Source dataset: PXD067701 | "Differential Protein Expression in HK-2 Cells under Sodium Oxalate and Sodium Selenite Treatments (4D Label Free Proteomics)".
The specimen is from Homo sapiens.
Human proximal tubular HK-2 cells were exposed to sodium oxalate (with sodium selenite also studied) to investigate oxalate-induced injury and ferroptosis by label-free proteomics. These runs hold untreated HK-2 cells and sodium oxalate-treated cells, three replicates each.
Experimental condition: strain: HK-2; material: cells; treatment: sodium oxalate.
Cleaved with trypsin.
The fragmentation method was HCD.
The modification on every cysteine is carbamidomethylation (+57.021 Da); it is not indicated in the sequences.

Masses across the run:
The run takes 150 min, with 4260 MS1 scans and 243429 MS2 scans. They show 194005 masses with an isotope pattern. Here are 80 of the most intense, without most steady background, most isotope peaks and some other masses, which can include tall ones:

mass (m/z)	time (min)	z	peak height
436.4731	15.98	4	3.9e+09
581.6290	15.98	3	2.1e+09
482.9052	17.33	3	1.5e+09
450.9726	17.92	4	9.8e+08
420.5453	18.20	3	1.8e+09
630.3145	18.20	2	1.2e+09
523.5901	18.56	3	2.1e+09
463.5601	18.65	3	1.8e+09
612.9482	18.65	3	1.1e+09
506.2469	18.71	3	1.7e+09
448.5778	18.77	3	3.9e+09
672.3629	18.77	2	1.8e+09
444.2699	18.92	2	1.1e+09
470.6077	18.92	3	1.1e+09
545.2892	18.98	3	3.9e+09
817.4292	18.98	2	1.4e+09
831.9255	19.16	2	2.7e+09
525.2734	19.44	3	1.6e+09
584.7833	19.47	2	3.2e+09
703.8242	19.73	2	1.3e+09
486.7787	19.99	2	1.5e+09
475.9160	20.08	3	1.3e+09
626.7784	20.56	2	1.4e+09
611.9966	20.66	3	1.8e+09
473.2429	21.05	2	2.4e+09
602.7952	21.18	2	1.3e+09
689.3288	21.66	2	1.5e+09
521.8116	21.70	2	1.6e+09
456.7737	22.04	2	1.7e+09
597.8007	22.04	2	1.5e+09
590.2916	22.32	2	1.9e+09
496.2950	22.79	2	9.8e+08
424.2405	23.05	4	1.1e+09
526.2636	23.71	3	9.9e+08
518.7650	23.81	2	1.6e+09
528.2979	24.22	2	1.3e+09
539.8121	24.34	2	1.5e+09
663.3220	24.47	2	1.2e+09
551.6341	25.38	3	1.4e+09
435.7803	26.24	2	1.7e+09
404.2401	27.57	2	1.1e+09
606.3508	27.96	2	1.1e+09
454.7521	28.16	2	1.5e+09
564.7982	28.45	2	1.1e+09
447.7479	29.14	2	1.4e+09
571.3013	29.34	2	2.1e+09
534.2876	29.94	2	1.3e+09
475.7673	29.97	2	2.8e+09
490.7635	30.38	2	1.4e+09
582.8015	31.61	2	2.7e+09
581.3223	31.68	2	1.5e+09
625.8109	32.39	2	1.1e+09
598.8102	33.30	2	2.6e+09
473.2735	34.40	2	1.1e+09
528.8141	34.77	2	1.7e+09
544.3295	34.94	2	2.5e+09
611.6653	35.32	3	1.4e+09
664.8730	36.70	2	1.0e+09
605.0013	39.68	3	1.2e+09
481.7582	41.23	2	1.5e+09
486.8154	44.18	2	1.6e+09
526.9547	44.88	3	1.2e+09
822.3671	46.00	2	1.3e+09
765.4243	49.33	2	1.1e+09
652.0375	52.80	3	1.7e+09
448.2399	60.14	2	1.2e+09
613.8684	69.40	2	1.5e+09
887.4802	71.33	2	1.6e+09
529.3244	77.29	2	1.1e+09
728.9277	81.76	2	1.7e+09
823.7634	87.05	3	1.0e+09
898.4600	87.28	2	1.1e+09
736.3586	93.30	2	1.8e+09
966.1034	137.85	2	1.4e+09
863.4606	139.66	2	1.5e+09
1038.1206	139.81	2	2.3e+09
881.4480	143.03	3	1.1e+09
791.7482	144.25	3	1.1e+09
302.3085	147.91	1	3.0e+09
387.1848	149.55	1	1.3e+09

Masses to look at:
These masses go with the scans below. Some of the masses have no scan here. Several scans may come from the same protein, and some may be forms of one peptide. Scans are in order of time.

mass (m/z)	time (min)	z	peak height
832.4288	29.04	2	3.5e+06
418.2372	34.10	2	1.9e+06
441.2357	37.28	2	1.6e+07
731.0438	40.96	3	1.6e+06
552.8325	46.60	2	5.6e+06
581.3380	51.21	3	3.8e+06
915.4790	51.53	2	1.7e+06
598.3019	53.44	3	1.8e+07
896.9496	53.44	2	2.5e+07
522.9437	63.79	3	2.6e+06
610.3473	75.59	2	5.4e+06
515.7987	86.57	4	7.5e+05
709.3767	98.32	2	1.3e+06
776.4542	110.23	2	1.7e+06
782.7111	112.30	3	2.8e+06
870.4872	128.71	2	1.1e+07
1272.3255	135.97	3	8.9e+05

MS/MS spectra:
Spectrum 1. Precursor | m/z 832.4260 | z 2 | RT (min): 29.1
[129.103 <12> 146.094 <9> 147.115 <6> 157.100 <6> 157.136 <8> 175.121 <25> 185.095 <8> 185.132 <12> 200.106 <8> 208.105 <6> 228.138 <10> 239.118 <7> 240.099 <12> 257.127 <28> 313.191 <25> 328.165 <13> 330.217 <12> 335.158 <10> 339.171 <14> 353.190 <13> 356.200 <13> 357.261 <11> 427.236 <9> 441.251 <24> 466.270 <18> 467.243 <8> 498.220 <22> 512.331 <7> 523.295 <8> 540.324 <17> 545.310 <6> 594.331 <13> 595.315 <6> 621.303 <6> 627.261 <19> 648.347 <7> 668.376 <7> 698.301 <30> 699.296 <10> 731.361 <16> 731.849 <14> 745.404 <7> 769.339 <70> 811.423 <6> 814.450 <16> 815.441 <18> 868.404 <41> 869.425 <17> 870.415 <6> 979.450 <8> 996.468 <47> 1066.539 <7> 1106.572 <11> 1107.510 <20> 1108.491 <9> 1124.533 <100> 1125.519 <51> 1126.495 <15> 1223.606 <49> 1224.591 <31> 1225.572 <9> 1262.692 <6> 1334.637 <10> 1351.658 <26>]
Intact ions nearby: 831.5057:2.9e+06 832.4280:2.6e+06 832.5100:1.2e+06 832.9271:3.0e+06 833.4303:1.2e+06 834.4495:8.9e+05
Best match: LAQQVQQVAAEYCR
How sure: very high, 99%
Next best: n/a
From: Probable ATP-dependent RNA helicase DDX5 (DDX5, P17844)
Marked peaks: 1124.53 (y9), 769.34 (y6), 1223.61 (y10), 996.47 (y8), 868.40 (y7), 698.30 (y5), 257.13 (internal-QQ), 1351.66 (y11), 175.12 (y1), 313.19 (b3), 441.25 (b4), 498.22 (y3), 1107.51 (y9-NH3), 627.26 (y4), 540.32 (b5), 731.36 (y12-H2O++), 731.85 (y12-NH3++), 356.20 (internal-QQV), 328.17 (internal-AQQ), 185.13 (b2), 335.16 (y2), 228.14 (internal-QV), 1334.64 (y11-NH3), 427.24 (internal-AQQV), 157.14 (a2), 200.11 (internal-AQ), 979.45 (y8-NH3), 523.30 (b5-NH3), 668.38 (b6)

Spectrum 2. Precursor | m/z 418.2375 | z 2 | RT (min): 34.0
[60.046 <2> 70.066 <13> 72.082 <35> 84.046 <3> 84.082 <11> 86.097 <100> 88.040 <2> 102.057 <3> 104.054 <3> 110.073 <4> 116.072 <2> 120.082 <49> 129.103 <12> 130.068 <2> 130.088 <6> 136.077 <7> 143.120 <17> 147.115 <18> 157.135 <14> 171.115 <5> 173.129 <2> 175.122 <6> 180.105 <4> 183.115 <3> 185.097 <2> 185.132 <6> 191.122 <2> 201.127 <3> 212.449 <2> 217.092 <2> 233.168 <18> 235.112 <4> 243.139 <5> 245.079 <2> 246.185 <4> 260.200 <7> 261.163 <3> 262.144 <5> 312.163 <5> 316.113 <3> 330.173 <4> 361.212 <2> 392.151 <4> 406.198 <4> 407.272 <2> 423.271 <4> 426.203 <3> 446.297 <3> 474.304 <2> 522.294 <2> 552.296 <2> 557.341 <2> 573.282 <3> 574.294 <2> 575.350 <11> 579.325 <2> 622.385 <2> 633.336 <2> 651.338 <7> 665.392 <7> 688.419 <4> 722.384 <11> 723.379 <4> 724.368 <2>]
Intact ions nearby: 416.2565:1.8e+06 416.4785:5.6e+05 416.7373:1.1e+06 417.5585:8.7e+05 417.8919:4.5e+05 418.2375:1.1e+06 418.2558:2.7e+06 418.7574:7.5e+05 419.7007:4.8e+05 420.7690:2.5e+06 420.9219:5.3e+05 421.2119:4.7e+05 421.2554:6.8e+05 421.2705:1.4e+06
Best match: LAEDFLK
How sure: very high, 99%
Next best: n/a
From: Probable ATP-dependent RNA helicase DDX5 (DDX5, P17844)
Marked peaks: 86.10 (immonium L/I), 120.08 (immonium F), 147.12 (y1), 233.17 (internal-FL-CO), 157.14 (a2), 129.10 (y1-H2O), 722.38 (y6), 84.08 (immonium K-NH3), 651.34 (y5), 260.20 (y2), 185.13 (b2), 130.09 (y1-NH3), 392.15 (internal-EDF), 261.16 (internal-FL), 102.06 (immonium E), 84.05 (immonium E-H2O), 407.27 (y3), 88.04 (immonium D), 245.08 (internal-ED), 522.29 (y4), 633.34 (y5-H2O)

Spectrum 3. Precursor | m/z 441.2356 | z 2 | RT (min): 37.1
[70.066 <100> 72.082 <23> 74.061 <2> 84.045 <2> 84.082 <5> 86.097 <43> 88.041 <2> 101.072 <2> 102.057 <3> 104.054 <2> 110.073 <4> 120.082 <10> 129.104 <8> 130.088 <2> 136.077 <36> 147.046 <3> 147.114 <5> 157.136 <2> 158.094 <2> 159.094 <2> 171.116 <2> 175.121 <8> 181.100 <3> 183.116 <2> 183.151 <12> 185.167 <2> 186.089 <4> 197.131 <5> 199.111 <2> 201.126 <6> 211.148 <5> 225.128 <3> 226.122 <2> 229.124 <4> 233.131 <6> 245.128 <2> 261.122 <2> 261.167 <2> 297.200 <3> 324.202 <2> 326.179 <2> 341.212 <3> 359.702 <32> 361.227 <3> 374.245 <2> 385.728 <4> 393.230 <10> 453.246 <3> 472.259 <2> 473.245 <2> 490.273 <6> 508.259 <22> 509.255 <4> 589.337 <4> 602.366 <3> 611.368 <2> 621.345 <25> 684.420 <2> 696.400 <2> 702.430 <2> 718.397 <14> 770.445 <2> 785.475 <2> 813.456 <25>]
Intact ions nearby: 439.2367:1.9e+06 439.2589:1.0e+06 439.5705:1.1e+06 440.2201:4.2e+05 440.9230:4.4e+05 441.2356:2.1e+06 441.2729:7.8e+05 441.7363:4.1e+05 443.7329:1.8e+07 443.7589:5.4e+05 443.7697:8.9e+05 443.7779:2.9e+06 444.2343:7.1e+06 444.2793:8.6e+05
Best match: YPLDFAR
How sure: high, 95%
Next best: n/a
From: ADP/ATP translocase 2 (SLC25A5, P05141) (or a close relative)
Marked peaks: 70.07 (immonium P), 86.10 (immonium L/I), 136.08 (immonium Y), 359.70 (y6++), 621.35 (y5), 508.26 (y4), 718.40 (y6), 183.15 (internal-PL-CO), 393.23 (y3), 120.08 (immonium F), 175.12 (y1), 233.13 (a2), 211.15 (internal-PL), 88.04 (immonium D), 261.12 (b2), 158.09 (y1-NH3), 473.25 (internal-PLDF)

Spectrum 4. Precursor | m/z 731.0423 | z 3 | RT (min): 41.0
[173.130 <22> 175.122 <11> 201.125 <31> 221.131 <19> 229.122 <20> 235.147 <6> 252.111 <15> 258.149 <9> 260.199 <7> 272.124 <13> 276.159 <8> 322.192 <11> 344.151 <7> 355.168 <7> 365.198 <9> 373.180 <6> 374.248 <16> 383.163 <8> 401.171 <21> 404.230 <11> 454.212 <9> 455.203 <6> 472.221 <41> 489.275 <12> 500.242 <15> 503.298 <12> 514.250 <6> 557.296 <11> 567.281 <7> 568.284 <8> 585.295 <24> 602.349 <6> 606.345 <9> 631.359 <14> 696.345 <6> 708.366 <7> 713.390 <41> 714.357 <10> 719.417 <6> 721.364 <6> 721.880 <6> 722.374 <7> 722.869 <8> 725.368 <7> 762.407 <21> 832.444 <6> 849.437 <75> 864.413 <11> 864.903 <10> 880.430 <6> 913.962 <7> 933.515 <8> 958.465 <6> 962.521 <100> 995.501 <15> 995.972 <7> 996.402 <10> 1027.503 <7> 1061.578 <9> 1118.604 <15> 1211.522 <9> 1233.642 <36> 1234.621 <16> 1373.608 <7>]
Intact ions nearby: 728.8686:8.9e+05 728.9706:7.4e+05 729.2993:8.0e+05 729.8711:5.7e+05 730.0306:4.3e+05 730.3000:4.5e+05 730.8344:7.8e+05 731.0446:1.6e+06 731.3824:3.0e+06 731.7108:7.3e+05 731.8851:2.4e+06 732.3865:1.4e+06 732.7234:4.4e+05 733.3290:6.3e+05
Best match: HNILQIVDVCHDVEKDEK
How sure: moderate, 65%
Next best: n/a
From: Probable ATP-dependent RNA helicase DDX5 (DDX5, P17844), if the peptide is right
Marked peaks: 500.24 (y8++), 252.11 (b2), 714.36 (b12-NH3++), 365.20 (b3), 606.35 (b5), 258.15 (y2-H2O), 276.16 (y2), 722.87 (b12++), 933.52 (b8), 913.96 (y15++), 1373.61 (y11), 725.37 (p-NH3+++), 1027.50 (y17++), 719.42 (b6), 373.18 (y3-H2O), 958.47 (b16++)

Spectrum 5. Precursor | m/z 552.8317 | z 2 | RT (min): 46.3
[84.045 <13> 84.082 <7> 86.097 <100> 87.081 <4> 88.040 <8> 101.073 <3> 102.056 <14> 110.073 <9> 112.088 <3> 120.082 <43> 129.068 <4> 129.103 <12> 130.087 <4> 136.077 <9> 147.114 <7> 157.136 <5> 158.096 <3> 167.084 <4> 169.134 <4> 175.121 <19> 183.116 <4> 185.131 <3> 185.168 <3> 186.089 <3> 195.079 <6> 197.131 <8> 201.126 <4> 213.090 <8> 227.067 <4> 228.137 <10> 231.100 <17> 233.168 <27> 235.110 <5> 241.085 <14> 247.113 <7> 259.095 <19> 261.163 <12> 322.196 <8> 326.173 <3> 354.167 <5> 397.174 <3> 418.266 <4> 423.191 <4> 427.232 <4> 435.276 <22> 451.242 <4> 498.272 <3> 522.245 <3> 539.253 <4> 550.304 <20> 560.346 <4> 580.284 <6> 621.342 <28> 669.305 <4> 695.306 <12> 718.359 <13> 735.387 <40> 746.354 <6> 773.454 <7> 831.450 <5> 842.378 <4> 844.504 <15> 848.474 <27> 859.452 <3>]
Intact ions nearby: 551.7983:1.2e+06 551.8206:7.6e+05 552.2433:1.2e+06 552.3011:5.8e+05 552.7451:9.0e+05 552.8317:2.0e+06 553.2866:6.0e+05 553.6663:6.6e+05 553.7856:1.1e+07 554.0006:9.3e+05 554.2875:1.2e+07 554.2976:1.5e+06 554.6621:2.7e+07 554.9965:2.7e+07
Best match: FLAGGVAAAISK
How sure: low, 60%
Next best: n/a
From: ADP/ATP translocase 2 (SLC25A5, P05141), if the peptide is right
Marked peaks: 86.10 (immonium L/I), 120.08 (immonium F), 233.17 (a2), 844.50 (y10), 129.10 (y1-H2O), 261.16 (b2), 228.14 (internal-GVA), 147.11 (y1), 84.08 (immonium K-NH3), 773.45 (y9), 560.35 (y6), 130.09 (y1-NH3), 418.27 (y4), 186.09 (internal-AGG)

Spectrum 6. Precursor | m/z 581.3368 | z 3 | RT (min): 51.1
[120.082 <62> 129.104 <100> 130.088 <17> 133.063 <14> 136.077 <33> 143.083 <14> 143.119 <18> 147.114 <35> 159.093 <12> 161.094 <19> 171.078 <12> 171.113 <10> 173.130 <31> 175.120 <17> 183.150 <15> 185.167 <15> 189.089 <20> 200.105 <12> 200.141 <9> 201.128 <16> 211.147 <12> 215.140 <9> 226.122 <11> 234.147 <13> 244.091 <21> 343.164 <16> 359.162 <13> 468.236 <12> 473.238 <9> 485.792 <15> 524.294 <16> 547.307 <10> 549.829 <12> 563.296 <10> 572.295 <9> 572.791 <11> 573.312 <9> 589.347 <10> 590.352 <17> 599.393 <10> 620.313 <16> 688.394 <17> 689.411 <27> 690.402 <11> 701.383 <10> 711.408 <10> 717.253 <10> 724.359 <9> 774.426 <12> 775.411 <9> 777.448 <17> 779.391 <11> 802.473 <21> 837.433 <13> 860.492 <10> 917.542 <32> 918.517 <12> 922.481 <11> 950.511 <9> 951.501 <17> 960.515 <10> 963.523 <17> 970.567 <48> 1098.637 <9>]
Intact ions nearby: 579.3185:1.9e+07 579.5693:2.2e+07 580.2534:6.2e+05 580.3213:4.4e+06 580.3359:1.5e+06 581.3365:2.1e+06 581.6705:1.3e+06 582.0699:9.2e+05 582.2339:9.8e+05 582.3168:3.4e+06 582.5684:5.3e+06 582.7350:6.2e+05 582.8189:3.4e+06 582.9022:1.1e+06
Best match: STDQVIKPVNLEALSK
How sure: high, 90%
Next best: n/a
From: Protein-tyrosine sulfotransferase 2 (TPST2, O60704)
Marked peaks: 129.10 (y1-H2O), 970.57 (y9), 147.11 (y1), 189.09 (b2), 161.09 (a2), 951.50 (b9-NH3), 130.09 (y1-NH3), 777.45 (y14++), 234.15 (y2), 549.83 (y10++), 774.43 (y7), 171.08 (b2-H2O), 711.41 (y13-NH3++), 547.31 (y5), 1098.64 (y10)

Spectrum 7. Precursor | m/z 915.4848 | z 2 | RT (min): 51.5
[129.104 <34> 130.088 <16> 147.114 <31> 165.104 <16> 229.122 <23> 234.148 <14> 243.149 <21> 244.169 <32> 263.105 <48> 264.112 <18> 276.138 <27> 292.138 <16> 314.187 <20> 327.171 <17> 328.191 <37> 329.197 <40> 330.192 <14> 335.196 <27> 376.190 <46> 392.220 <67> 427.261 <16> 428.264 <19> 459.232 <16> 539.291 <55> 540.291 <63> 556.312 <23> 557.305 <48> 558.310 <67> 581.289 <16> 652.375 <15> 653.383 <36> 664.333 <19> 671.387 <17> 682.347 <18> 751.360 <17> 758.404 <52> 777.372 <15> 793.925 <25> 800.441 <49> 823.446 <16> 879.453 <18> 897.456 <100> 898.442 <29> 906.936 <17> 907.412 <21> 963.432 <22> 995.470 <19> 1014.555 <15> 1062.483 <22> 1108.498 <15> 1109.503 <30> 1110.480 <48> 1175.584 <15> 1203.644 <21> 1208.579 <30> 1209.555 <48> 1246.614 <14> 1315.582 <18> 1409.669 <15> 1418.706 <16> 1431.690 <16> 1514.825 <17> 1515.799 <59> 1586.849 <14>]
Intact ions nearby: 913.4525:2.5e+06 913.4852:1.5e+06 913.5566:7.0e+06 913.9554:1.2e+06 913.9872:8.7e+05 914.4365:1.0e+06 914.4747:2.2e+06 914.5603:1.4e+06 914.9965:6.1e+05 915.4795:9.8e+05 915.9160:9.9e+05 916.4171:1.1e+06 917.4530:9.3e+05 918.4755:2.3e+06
Best match: IALTGGAALVADYGHDGTK
How sure: high, 90%
Next best: n/a
From: Protein arginine methyltransferase NDUFAF7, mitochondrial (NDUFAF7, Q7L592)
Marked peaks: 129.10 (y1-H2O), 147.11 (y1), 1062.48 (y10), 963.43 (y9), 130.09 (y1-NH3), 1431.69 (y15), 777.37 (y7), 1175.58 (y11), 1246.61 (y12)

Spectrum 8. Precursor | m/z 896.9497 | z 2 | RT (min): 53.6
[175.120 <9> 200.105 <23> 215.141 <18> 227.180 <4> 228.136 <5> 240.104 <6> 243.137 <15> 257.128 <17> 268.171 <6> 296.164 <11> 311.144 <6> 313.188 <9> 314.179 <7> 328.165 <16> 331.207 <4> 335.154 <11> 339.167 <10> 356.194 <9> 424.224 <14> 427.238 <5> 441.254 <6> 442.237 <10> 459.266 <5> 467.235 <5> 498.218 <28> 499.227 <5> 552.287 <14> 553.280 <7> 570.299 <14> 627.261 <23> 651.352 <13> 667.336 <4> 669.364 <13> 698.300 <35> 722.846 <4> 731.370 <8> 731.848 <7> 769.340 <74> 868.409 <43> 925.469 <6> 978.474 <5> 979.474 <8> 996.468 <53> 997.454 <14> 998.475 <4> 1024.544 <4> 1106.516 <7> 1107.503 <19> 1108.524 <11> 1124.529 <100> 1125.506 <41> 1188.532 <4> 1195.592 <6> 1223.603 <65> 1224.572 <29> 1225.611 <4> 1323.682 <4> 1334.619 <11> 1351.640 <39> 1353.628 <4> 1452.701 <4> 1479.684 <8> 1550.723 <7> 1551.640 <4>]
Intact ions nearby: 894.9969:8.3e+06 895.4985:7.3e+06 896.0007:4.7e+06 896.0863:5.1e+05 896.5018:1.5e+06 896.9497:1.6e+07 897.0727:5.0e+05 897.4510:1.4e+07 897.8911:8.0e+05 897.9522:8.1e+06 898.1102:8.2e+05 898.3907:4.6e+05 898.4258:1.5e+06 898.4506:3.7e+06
Relative to scan 1, this peptide measures about 129.05 Da heavier. The peaks in common include that scan's y4, y5, y6, y7, y8, y9, y10 and y11. Moved by the same mass: that scan's b2 to 314.18 (b3 here), b3 to 442.24 (b4 here), b4 to 570.30 (b5 here), b5 to 669.36 (b6 here).
Best match: ELAQQVQQVAAEYCR
How sure: very high, 99%
Next best: n/a
From: Probable ATP-dependent RNA helicase DDX5 (DDX5, P17844)
Marked peaks: 1124.53 (y9), 769.34 (y6), 1223.60 (y10), 996.47 (y8), 868.41 (y7), 1351.64 (y11), 698.30 (y5), 498.22 (y3), 200.11 (internal-AQ), 627.26 (y4), 1107.50 (y9-NH3), 215.14 (a2), 257.13 (internal-QQ), 328.17 (internal-AQQ), 243.14 (b2), 552.29 (b5-H2O), 424.22 (b4-H2O), 570.30 (b5), 669.36 (b6), 651.35 (b6-H2O), 1334.62 (y11-NH3), 296.16 (b3-H2O), 335.15 (y2), 442.24 (b4), 313.19 (internal-LAQ), 356.19 (internal-QQV), 175.12 (y1), 731.85 (y12-NH3++), 314.18 (b3), 1106.52 (y9-H2O), 925.47 (b8), 228.14 (internal-QV), 667.34 (y11-H2O++), 1024.54 (b9)

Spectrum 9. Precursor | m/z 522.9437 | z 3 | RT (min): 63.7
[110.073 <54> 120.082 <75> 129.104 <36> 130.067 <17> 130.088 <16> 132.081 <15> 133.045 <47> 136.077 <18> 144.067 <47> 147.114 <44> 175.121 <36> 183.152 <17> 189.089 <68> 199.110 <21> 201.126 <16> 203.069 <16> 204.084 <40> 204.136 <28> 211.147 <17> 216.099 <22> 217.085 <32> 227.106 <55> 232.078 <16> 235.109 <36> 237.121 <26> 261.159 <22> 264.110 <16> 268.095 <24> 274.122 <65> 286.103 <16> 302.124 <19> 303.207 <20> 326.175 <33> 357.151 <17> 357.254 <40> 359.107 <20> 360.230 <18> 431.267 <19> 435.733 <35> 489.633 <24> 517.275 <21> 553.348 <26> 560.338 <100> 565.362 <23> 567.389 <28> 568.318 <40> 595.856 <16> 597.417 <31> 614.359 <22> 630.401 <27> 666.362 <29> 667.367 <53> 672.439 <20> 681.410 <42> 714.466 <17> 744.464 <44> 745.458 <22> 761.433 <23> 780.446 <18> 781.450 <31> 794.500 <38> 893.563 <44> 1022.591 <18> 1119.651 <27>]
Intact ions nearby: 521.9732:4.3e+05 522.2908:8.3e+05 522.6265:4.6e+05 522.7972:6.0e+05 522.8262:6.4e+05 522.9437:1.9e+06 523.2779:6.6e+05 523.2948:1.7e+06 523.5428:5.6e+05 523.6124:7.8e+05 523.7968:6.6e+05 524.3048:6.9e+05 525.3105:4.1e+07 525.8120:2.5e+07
Best match: DTCAPEVILHAVGGK
How sure: very high, 99%
Next best: n/a
From: 3'(2'),5'-bisphosphate nucleotidase 1 (BPNT1, O95861)
Marked peaks: 560.34 (y11++), 189.09 (a2), 110.07 (immonium H), 667.37 (y13-NH3++), 133.05 (immonium C(cam)), 147.11 (y1), 893.56 (y9), 681.41 (y7), 568.32 (y6), 794.50 (y8), 129.10 (y1-H2O), 326.18 (internal-PEV), 217.09 (b2), 204.14 (y2), 1119.65 (y11), 261.16 (y3), 517.28 (p-NH3+++), 359.11 (b3-H2O), 431.27 (y5), 360.23 (y4), 130.09 (y1-NH3), 595.86 (y12++)

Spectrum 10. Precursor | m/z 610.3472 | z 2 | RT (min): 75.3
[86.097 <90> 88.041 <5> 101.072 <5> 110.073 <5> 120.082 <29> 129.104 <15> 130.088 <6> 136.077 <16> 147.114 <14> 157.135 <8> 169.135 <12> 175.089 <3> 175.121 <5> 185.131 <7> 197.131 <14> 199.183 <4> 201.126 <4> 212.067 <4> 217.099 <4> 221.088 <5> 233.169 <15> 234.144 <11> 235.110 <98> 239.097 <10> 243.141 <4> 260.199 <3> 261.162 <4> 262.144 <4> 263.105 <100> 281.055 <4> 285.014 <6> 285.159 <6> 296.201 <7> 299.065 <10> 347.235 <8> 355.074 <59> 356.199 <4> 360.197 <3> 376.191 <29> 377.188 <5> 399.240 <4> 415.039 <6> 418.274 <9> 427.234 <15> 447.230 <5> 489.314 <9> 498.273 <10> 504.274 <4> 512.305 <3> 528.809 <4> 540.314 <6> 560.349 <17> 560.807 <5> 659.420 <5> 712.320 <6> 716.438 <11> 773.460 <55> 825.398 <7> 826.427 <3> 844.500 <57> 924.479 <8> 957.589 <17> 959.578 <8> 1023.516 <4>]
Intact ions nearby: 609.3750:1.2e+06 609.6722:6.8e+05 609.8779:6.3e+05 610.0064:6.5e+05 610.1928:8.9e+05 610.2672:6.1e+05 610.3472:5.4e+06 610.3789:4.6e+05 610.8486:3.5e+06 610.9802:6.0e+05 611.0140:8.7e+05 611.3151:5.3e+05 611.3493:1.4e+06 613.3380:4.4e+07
Best match: DFLAGGVAAAISK
How sure: very high, 99%
Next best: n/a
From: ADP/ATP translocase 2 (SLC25A5, P05141)
Marked peaks: 263.11 (b2), 235.11 (a2), 86.10 (immonium L/I), 844.50 (y10), 773.46 (y9), 376.19 (b3), 120.08 (immonium F), 560.35 (y6), 957.59 (y11), 233.17 (internal-FL-CO), 129.10 (y1-H2O), 147.11 (y1), 716.44 (y8), 234.14 (y2), 418.27 (y4), 489.31 (y5), 347.24 (y3), 157.14 (internal-LA-CO), 185.13 (internal-LA), 285.16 (internal-AGGV), 130.09 (y1-NH3), 88.04 (a1), 659.42 (y7), 447.23 (b4), 261.16 (internal-FL), 201.13 (internal-IS)

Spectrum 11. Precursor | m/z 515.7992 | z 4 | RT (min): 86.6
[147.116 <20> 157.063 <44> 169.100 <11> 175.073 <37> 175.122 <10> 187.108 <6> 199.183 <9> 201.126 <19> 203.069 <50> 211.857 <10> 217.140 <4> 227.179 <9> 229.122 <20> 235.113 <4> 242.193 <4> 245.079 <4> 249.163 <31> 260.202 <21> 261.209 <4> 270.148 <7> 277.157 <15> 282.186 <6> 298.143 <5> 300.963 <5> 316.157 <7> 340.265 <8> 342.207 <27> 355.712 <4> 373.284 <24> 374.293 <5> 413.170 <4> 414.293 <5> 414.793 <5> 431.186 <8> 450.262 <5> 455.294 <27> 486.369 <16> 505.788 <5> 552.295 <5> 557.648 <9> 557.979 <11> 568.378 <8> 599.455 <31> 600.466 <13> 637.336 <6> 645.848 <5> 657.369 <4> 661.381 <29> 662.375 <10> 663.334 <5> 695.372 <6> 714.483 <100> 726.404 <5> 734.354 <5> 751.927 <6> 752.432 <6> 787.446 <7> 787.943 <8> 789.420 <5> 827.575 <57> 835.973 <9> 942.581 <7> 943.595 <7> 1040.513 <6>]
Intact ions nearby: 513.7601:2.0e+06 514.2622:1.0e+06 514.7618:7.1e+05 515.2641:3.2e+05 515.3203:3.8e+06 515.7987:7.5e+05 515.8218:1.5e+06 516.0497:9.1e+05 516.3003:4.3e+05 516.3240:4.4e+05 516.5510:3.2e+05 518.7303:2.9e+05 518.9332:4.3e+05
Best match: YLLPAIVHINHQPFLER
How sure: high, 90%
Next best: n/a
From: Probable ATP-dependent RNA helicase DDX5 (DDX5, P17844)
Marked peaks: 249.16 (a2), 661.38 (y5), 277.16 (b2), 557.98 (y14+++ M+1), 175.12 (y1), 835.97 (y14++), 557.65 (y14+++), 787.94 (y13++ M+1), 787.45 (y13++), 695.37 (y11++), 752.43 (y12++ M+1), 1040.51 (y8), 751.93 (y12++), 637.34 (y10-NH3++), 789.42 (y6), 645.85 (y10++)

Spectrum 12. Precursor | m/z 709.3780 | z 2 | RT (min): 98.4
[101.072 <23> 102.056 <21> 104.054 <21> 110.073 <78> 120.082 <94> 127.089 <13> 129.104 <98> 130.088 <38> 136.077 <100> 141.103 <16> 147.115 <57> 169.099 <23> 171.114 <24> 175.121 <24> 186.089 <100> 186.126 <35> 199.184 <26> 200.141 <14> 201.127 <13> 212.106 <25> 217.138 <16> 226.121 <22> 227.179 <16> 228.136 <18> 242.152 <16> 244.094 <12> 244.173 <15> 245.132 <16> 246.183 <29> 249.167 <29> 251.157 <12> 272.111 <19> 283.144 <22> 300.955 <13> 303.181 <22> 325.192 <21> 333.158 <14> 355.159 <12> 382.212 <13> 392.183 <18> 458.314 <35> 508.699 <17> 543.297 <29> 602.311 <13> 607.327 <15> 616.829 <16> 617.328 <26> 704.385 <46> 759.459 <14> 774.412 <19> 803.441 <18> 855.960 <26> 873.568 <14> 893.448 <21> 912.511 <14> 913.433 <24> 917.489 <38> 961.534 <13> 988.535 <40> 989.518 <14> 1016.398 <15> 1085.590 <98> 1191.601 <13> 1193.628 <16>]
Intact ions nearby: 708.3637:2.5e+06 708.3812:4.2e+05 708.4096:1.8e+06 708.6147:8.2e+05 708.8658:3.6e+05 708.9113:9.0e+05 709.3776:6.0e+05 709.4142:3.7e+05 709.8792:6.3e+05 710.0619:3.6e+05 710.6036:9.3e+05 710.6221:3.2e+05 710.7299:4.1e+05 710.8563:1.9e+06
Best match: ANFPANVMDVIAR
How sure: very high, 99%
Next best: n/a
From: Probable ATP-dependent RNA helicase DDX5 (DDX5, P17844)
Marked peaks: 186.09 (b2), 1085.59 (y10), 120.08 (immonium F), 704.39 (y6), 988.54 (y9), 917.49 (y8), 458.31 (y4), 543.30 (y10++), 175.12 (y1), 283.14 (internal-PAN), 104.05 (immonium M), 616.83 (y11++), 333.16 (b3), 382.21 (internal-PANV)

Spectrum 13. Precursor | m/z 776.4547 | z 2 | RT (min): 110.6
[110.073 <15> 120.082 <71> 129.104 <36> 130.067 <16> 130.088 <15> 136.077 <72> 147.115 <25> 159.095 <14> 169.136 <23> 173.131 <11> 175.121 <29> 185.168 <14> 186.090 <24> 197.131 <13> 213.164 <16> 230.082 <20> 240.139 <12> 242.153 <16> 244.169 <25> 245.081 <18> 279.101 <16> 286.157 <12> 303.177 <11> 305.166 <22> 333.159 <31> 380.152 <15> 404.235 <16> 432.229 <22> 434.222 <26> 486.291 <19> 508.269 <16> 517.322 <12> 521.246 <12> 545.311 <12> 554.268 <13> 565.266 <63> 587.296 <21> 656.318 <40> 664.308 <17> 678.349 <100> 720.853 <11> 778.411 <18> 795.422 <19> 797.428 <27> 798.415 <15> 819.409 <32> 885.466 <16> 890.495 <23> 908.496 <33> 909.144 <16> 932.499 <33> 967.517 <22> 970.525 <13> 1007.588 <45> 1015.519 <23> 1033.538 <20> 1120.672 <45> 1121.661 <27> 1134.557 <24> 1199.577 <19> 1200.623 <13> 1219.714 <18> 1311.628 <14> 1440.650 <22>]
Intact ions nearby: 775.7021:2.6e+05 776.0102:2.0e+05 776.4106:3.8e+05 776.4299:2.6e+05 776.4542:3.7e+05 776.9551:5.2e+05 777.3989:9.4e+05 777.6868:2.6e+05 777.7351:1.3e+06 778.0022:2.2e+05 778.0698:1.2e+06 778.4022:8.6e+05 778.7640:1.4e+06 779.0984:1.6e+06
Best match: GGAFVLVLYDEIKK
How sure: low, 50%
Next best: GGAFVLVLYDELKK (low, 50%)
Leucine and isoleucine cannot be told apart here.
From: ADP/ATP translocase 2 (SLC25A5, P05141) (or a close relative)
Marked peaks, assuming the first: 136.08 (immonium Y), 120.08 (immonium F), 1007.59 (y8), 1120.67 (y9), 129.10 (y1-H2O), 908.50 (y7), 333.16 (b4), 147.12 (y1), 186.09 (b3), 890.50 (y7-H2O), 305.17 (a4), 432.23 (b5), 795.42 (y6), 778.41 (y6-NH3), 1219.71 (y10), 404.24 (a5), 130.09 (y1-NH3), 545.31 (b6), 517.32 (a6)

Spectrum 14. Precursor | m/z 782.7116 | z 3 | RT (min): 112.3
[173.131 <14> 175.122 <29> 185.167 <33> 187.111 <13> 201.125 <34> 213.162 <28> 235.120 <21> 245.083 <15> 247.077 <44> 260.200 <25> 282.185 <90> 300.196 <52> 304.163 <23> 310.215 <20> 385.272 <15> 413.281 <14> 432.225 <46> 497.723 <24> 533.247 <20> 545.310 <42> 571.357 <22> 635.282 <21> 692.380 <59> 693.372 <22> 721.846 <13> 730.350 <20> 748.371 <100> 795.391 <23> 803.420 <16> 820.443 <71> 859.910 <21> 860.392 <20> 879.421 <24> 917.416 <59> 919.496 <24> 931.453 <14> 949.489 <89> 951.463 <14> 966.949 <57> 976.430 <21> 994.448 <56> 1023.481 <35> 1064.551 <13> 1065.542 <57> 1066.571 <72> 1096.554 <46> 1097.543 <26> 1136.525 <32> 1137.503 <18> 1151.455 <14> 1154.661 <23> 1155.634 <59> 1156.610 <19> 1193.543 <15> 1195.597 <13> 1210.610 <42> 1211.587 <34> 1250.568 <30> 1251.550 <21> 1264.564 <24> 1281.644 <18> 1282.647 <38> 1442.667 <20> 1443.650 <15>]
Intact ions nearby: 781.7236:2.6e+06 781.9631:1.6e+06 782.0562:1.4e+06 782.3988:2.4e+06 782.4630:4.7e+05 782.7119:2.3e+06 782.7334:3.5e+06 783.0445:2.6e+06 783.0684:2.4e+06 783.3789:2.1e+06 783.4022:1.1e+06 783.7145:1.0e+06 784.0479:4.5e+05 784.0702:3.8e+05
Best match: HPVEDGIMDAANFEQFLQER
How sure: very high, 99%
Next best: n/a
From: Large ribosomal subunit protein eL22 (RPL22, P35268)
Marked peaks: 748.37 (b7), 949.49 (y7), 820.44 (y6), 692.38 (y5), 994.45 (b9), 1096.55 (y8), 432.23 (y3), 545.31 (y4), 1210.61 (y9), 1136.53 (b11), 1250.57 (b12), 175.12 (y1), 497.72 (b9++), 879.42 (b8), 304.16 (y2), 635.28 (b6), 976.43 (b9-H2O), 235.12 (b2), 533.25 (b10++), 730.35 (b7-H2O), 1281.64 (y10), 803.42 (y6-NH3)

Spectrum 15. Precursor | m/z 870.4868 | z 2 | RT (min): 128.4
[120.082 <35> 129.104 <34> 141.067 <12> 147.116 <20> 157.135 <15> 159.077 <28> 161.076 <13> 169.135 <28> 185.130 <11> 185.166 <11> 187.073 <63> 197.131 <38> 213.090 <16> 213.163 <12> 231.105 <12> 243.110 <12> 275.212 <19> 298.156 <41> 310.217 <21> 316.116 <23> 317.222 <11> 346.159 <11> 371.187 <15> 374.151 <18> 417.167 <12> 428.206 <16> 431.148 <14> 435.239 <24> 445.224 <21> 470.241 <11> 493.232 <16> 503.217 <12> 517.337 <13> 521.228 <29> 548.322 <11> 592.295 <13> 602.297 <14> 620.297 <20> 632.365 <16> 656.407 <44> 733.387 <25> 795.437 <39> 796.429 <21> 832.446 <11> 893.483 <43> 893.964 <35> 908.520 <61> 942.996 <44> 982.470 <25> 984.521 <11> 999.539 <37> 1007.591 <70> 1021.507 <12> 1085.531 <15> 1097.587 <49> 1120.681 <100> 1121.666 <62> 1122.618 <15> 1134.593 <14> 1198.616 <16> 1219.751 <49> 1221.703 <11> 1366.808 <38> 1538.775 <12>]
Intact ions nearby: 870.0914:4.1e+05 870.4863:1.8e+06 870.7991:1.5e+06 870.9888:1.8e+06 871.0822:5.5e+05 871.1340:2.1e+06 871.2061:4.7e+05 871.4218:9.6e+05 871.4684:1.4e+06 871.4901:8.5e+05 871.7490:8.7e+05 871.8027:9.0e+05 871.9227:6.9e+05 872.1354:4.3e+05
Best match: GMGGAFVLVLYDEIKK
How sure: low, 60%
Next best: GMGGAFVLVLYDELKK (very low, 35%)
Leucine and isoleucine cannot be told apart here.
From: ADP/ATP translocase 2 (SLC25A5, P05141) (or a close relative)
Marked peaks, assuming the first: 1120.68 (y9), 1007.59 (y8), 908.52 (y7), 1219.75 (y10), 795.44 (y6), 1366.81 (y11), 120.08 (immonium F), 129.10 (y1-H2O), 521.23 (b6), 733.39 (b8), 147.12 (y1), 620.30 (b7), 275.21 (y2), 374.15 (b5), 493.23 (a6), 632.37 (y5), 592.30 (a7), 517.34 (y4), 161.08 (a2), 503.22 (b6-H2O), 346.16 (a5), 832.45 (b9)

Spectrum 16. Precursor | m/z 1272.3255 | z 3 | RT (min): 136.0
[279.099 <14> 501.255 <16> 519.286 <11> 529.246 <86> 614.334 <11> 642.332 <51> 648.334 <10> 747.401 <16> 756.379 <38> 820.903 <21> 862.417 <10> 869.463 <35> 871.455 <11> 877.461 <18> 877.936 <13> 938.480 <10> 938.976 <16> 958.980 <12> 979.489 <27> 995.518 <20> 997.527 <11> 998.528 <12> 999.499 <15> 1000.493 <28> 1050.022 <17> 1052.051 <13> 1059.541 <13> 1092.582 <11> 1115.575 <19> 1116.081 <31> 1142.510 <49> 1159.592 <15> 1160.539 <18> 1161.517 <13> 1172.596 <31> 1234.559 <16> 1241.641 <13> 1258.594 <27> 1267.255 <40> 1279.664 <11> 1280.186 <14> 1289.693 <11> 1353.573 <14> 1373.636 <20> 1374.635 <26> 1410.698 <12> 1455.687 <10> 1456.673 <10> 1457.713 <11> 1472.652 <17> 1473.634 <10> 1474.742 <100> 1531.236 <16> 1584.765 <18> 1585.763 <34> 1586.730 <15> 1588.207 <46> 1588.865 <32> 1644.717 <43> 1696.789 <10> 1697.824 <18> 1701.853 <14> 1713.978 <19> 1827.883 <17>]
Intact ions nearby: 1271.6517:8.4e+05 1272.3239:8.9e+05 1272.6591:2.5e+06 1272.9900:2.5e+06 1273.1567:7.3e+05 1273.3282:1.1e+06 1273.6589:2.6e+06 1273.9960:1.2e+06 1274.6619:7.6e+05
Best match: DYIHINIGALELSANHNILQIVDVCHDVEKDEK
How sure: high, 90%
Next best: n/a
From: Probable ATP-dependent RNA helicase DDX5 (DDX5, P17844)
Marked peaks: 529.25 (b4), 642.33 (b5), 1142.51 (y9-NH3), 756.38 (b6), 869.46 (b7), 1585.76 (y13), 1116.08 (b20++ M+1), 1258.59 (y10), 979.49 (b9-H2O), 1374.64 (y11 M+1), 1373.64 (y11), 1115.58 (b20++), 1472.65 (y12), 938.98 (b17++ M+1), 501.26 (a4), 747.40 (y6), 999.50 (y8), 279.10 (b2), 998.53 (b9 M+1), 1092.58 (b10-H2O), 519.29 (y4), 997.53 (b9), 614.33 (a5), 1279.66 (y22-H2O++), 938.48 (b17++), 648.33 (y5), 1455.69 (y12-NH3), 862.42 (y7), 1696.79 (y14-NH3)

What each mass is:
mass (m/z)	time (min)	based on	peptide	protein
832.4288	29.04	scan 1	LAQQVQQVAAEYCR	DDX5
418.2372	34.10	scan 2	LAEDFLK	DDX5
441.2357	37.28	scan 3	YPLDFAR	SLC25A5 (or a close relative)
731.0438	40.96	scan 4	HNILQIVDVCHDVEKDEK (uncertain)	DDX5, if the peptide is right
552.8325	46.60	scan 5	FLAGGVAAAISK (uncertain)	SLC25A5, if the peptide is right
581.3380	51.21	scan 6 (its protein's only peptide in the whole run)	STDQVIKPVNLEALSK	TPST2 (rests on one peptide)
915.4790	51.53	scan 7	IALTGGAALVADYGHDGTK	NDUFAF7
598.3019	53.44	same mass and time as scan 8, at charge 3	ELAQQVQQVAAEYCR	DDX5
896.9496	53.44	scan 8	ELAQQVQQVAAEYCR	DDX5
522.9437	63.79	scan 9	DTCAPEVILHAVGGK	BPNT1
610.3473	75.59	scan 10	DFLAGGVAAAISK	SLC25A5
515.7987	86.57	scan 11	YLLPAIVHINHQPFLER	DDX5
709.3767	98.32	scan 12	ANFPANVMDVIAR	DDX5
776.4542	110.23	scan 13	GGAFVLVLYDEIKK (I or L uncertain)	SLC25A5 (or a close relative)
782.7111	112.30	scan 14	HPVEDGIMDAANFEQFLQER	RPL22
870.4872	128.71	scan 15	GMGGAFVLVLYDEIKK (I or L uncertain)	SLC25A5 (or a close relative)
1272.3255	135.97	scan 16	DYIHINIGALELSANHNILQIVDVCHDVEKDEK	DDX5

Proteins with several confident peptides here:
- Scans 1, 2, 8, 11, 12 and 16: 6 peptides of Probable ATP-dependent RNA helicase DDX5 (DDX5, P17844). These scans cover residues 99-111, 148-164, 178-192 and 289-328 of its 614 residues. Scan 4 may belong here too.
- Scans 3, 10, 13 and 15: 4 peptides of ADP/ATP translocase 2 (SLC25A5, P05141). These scans cover residues 11-23, 132-138 and 281-296 of its 298 residues. 3 of the peptides could also come from a close relative. Scan 5 may belong here too.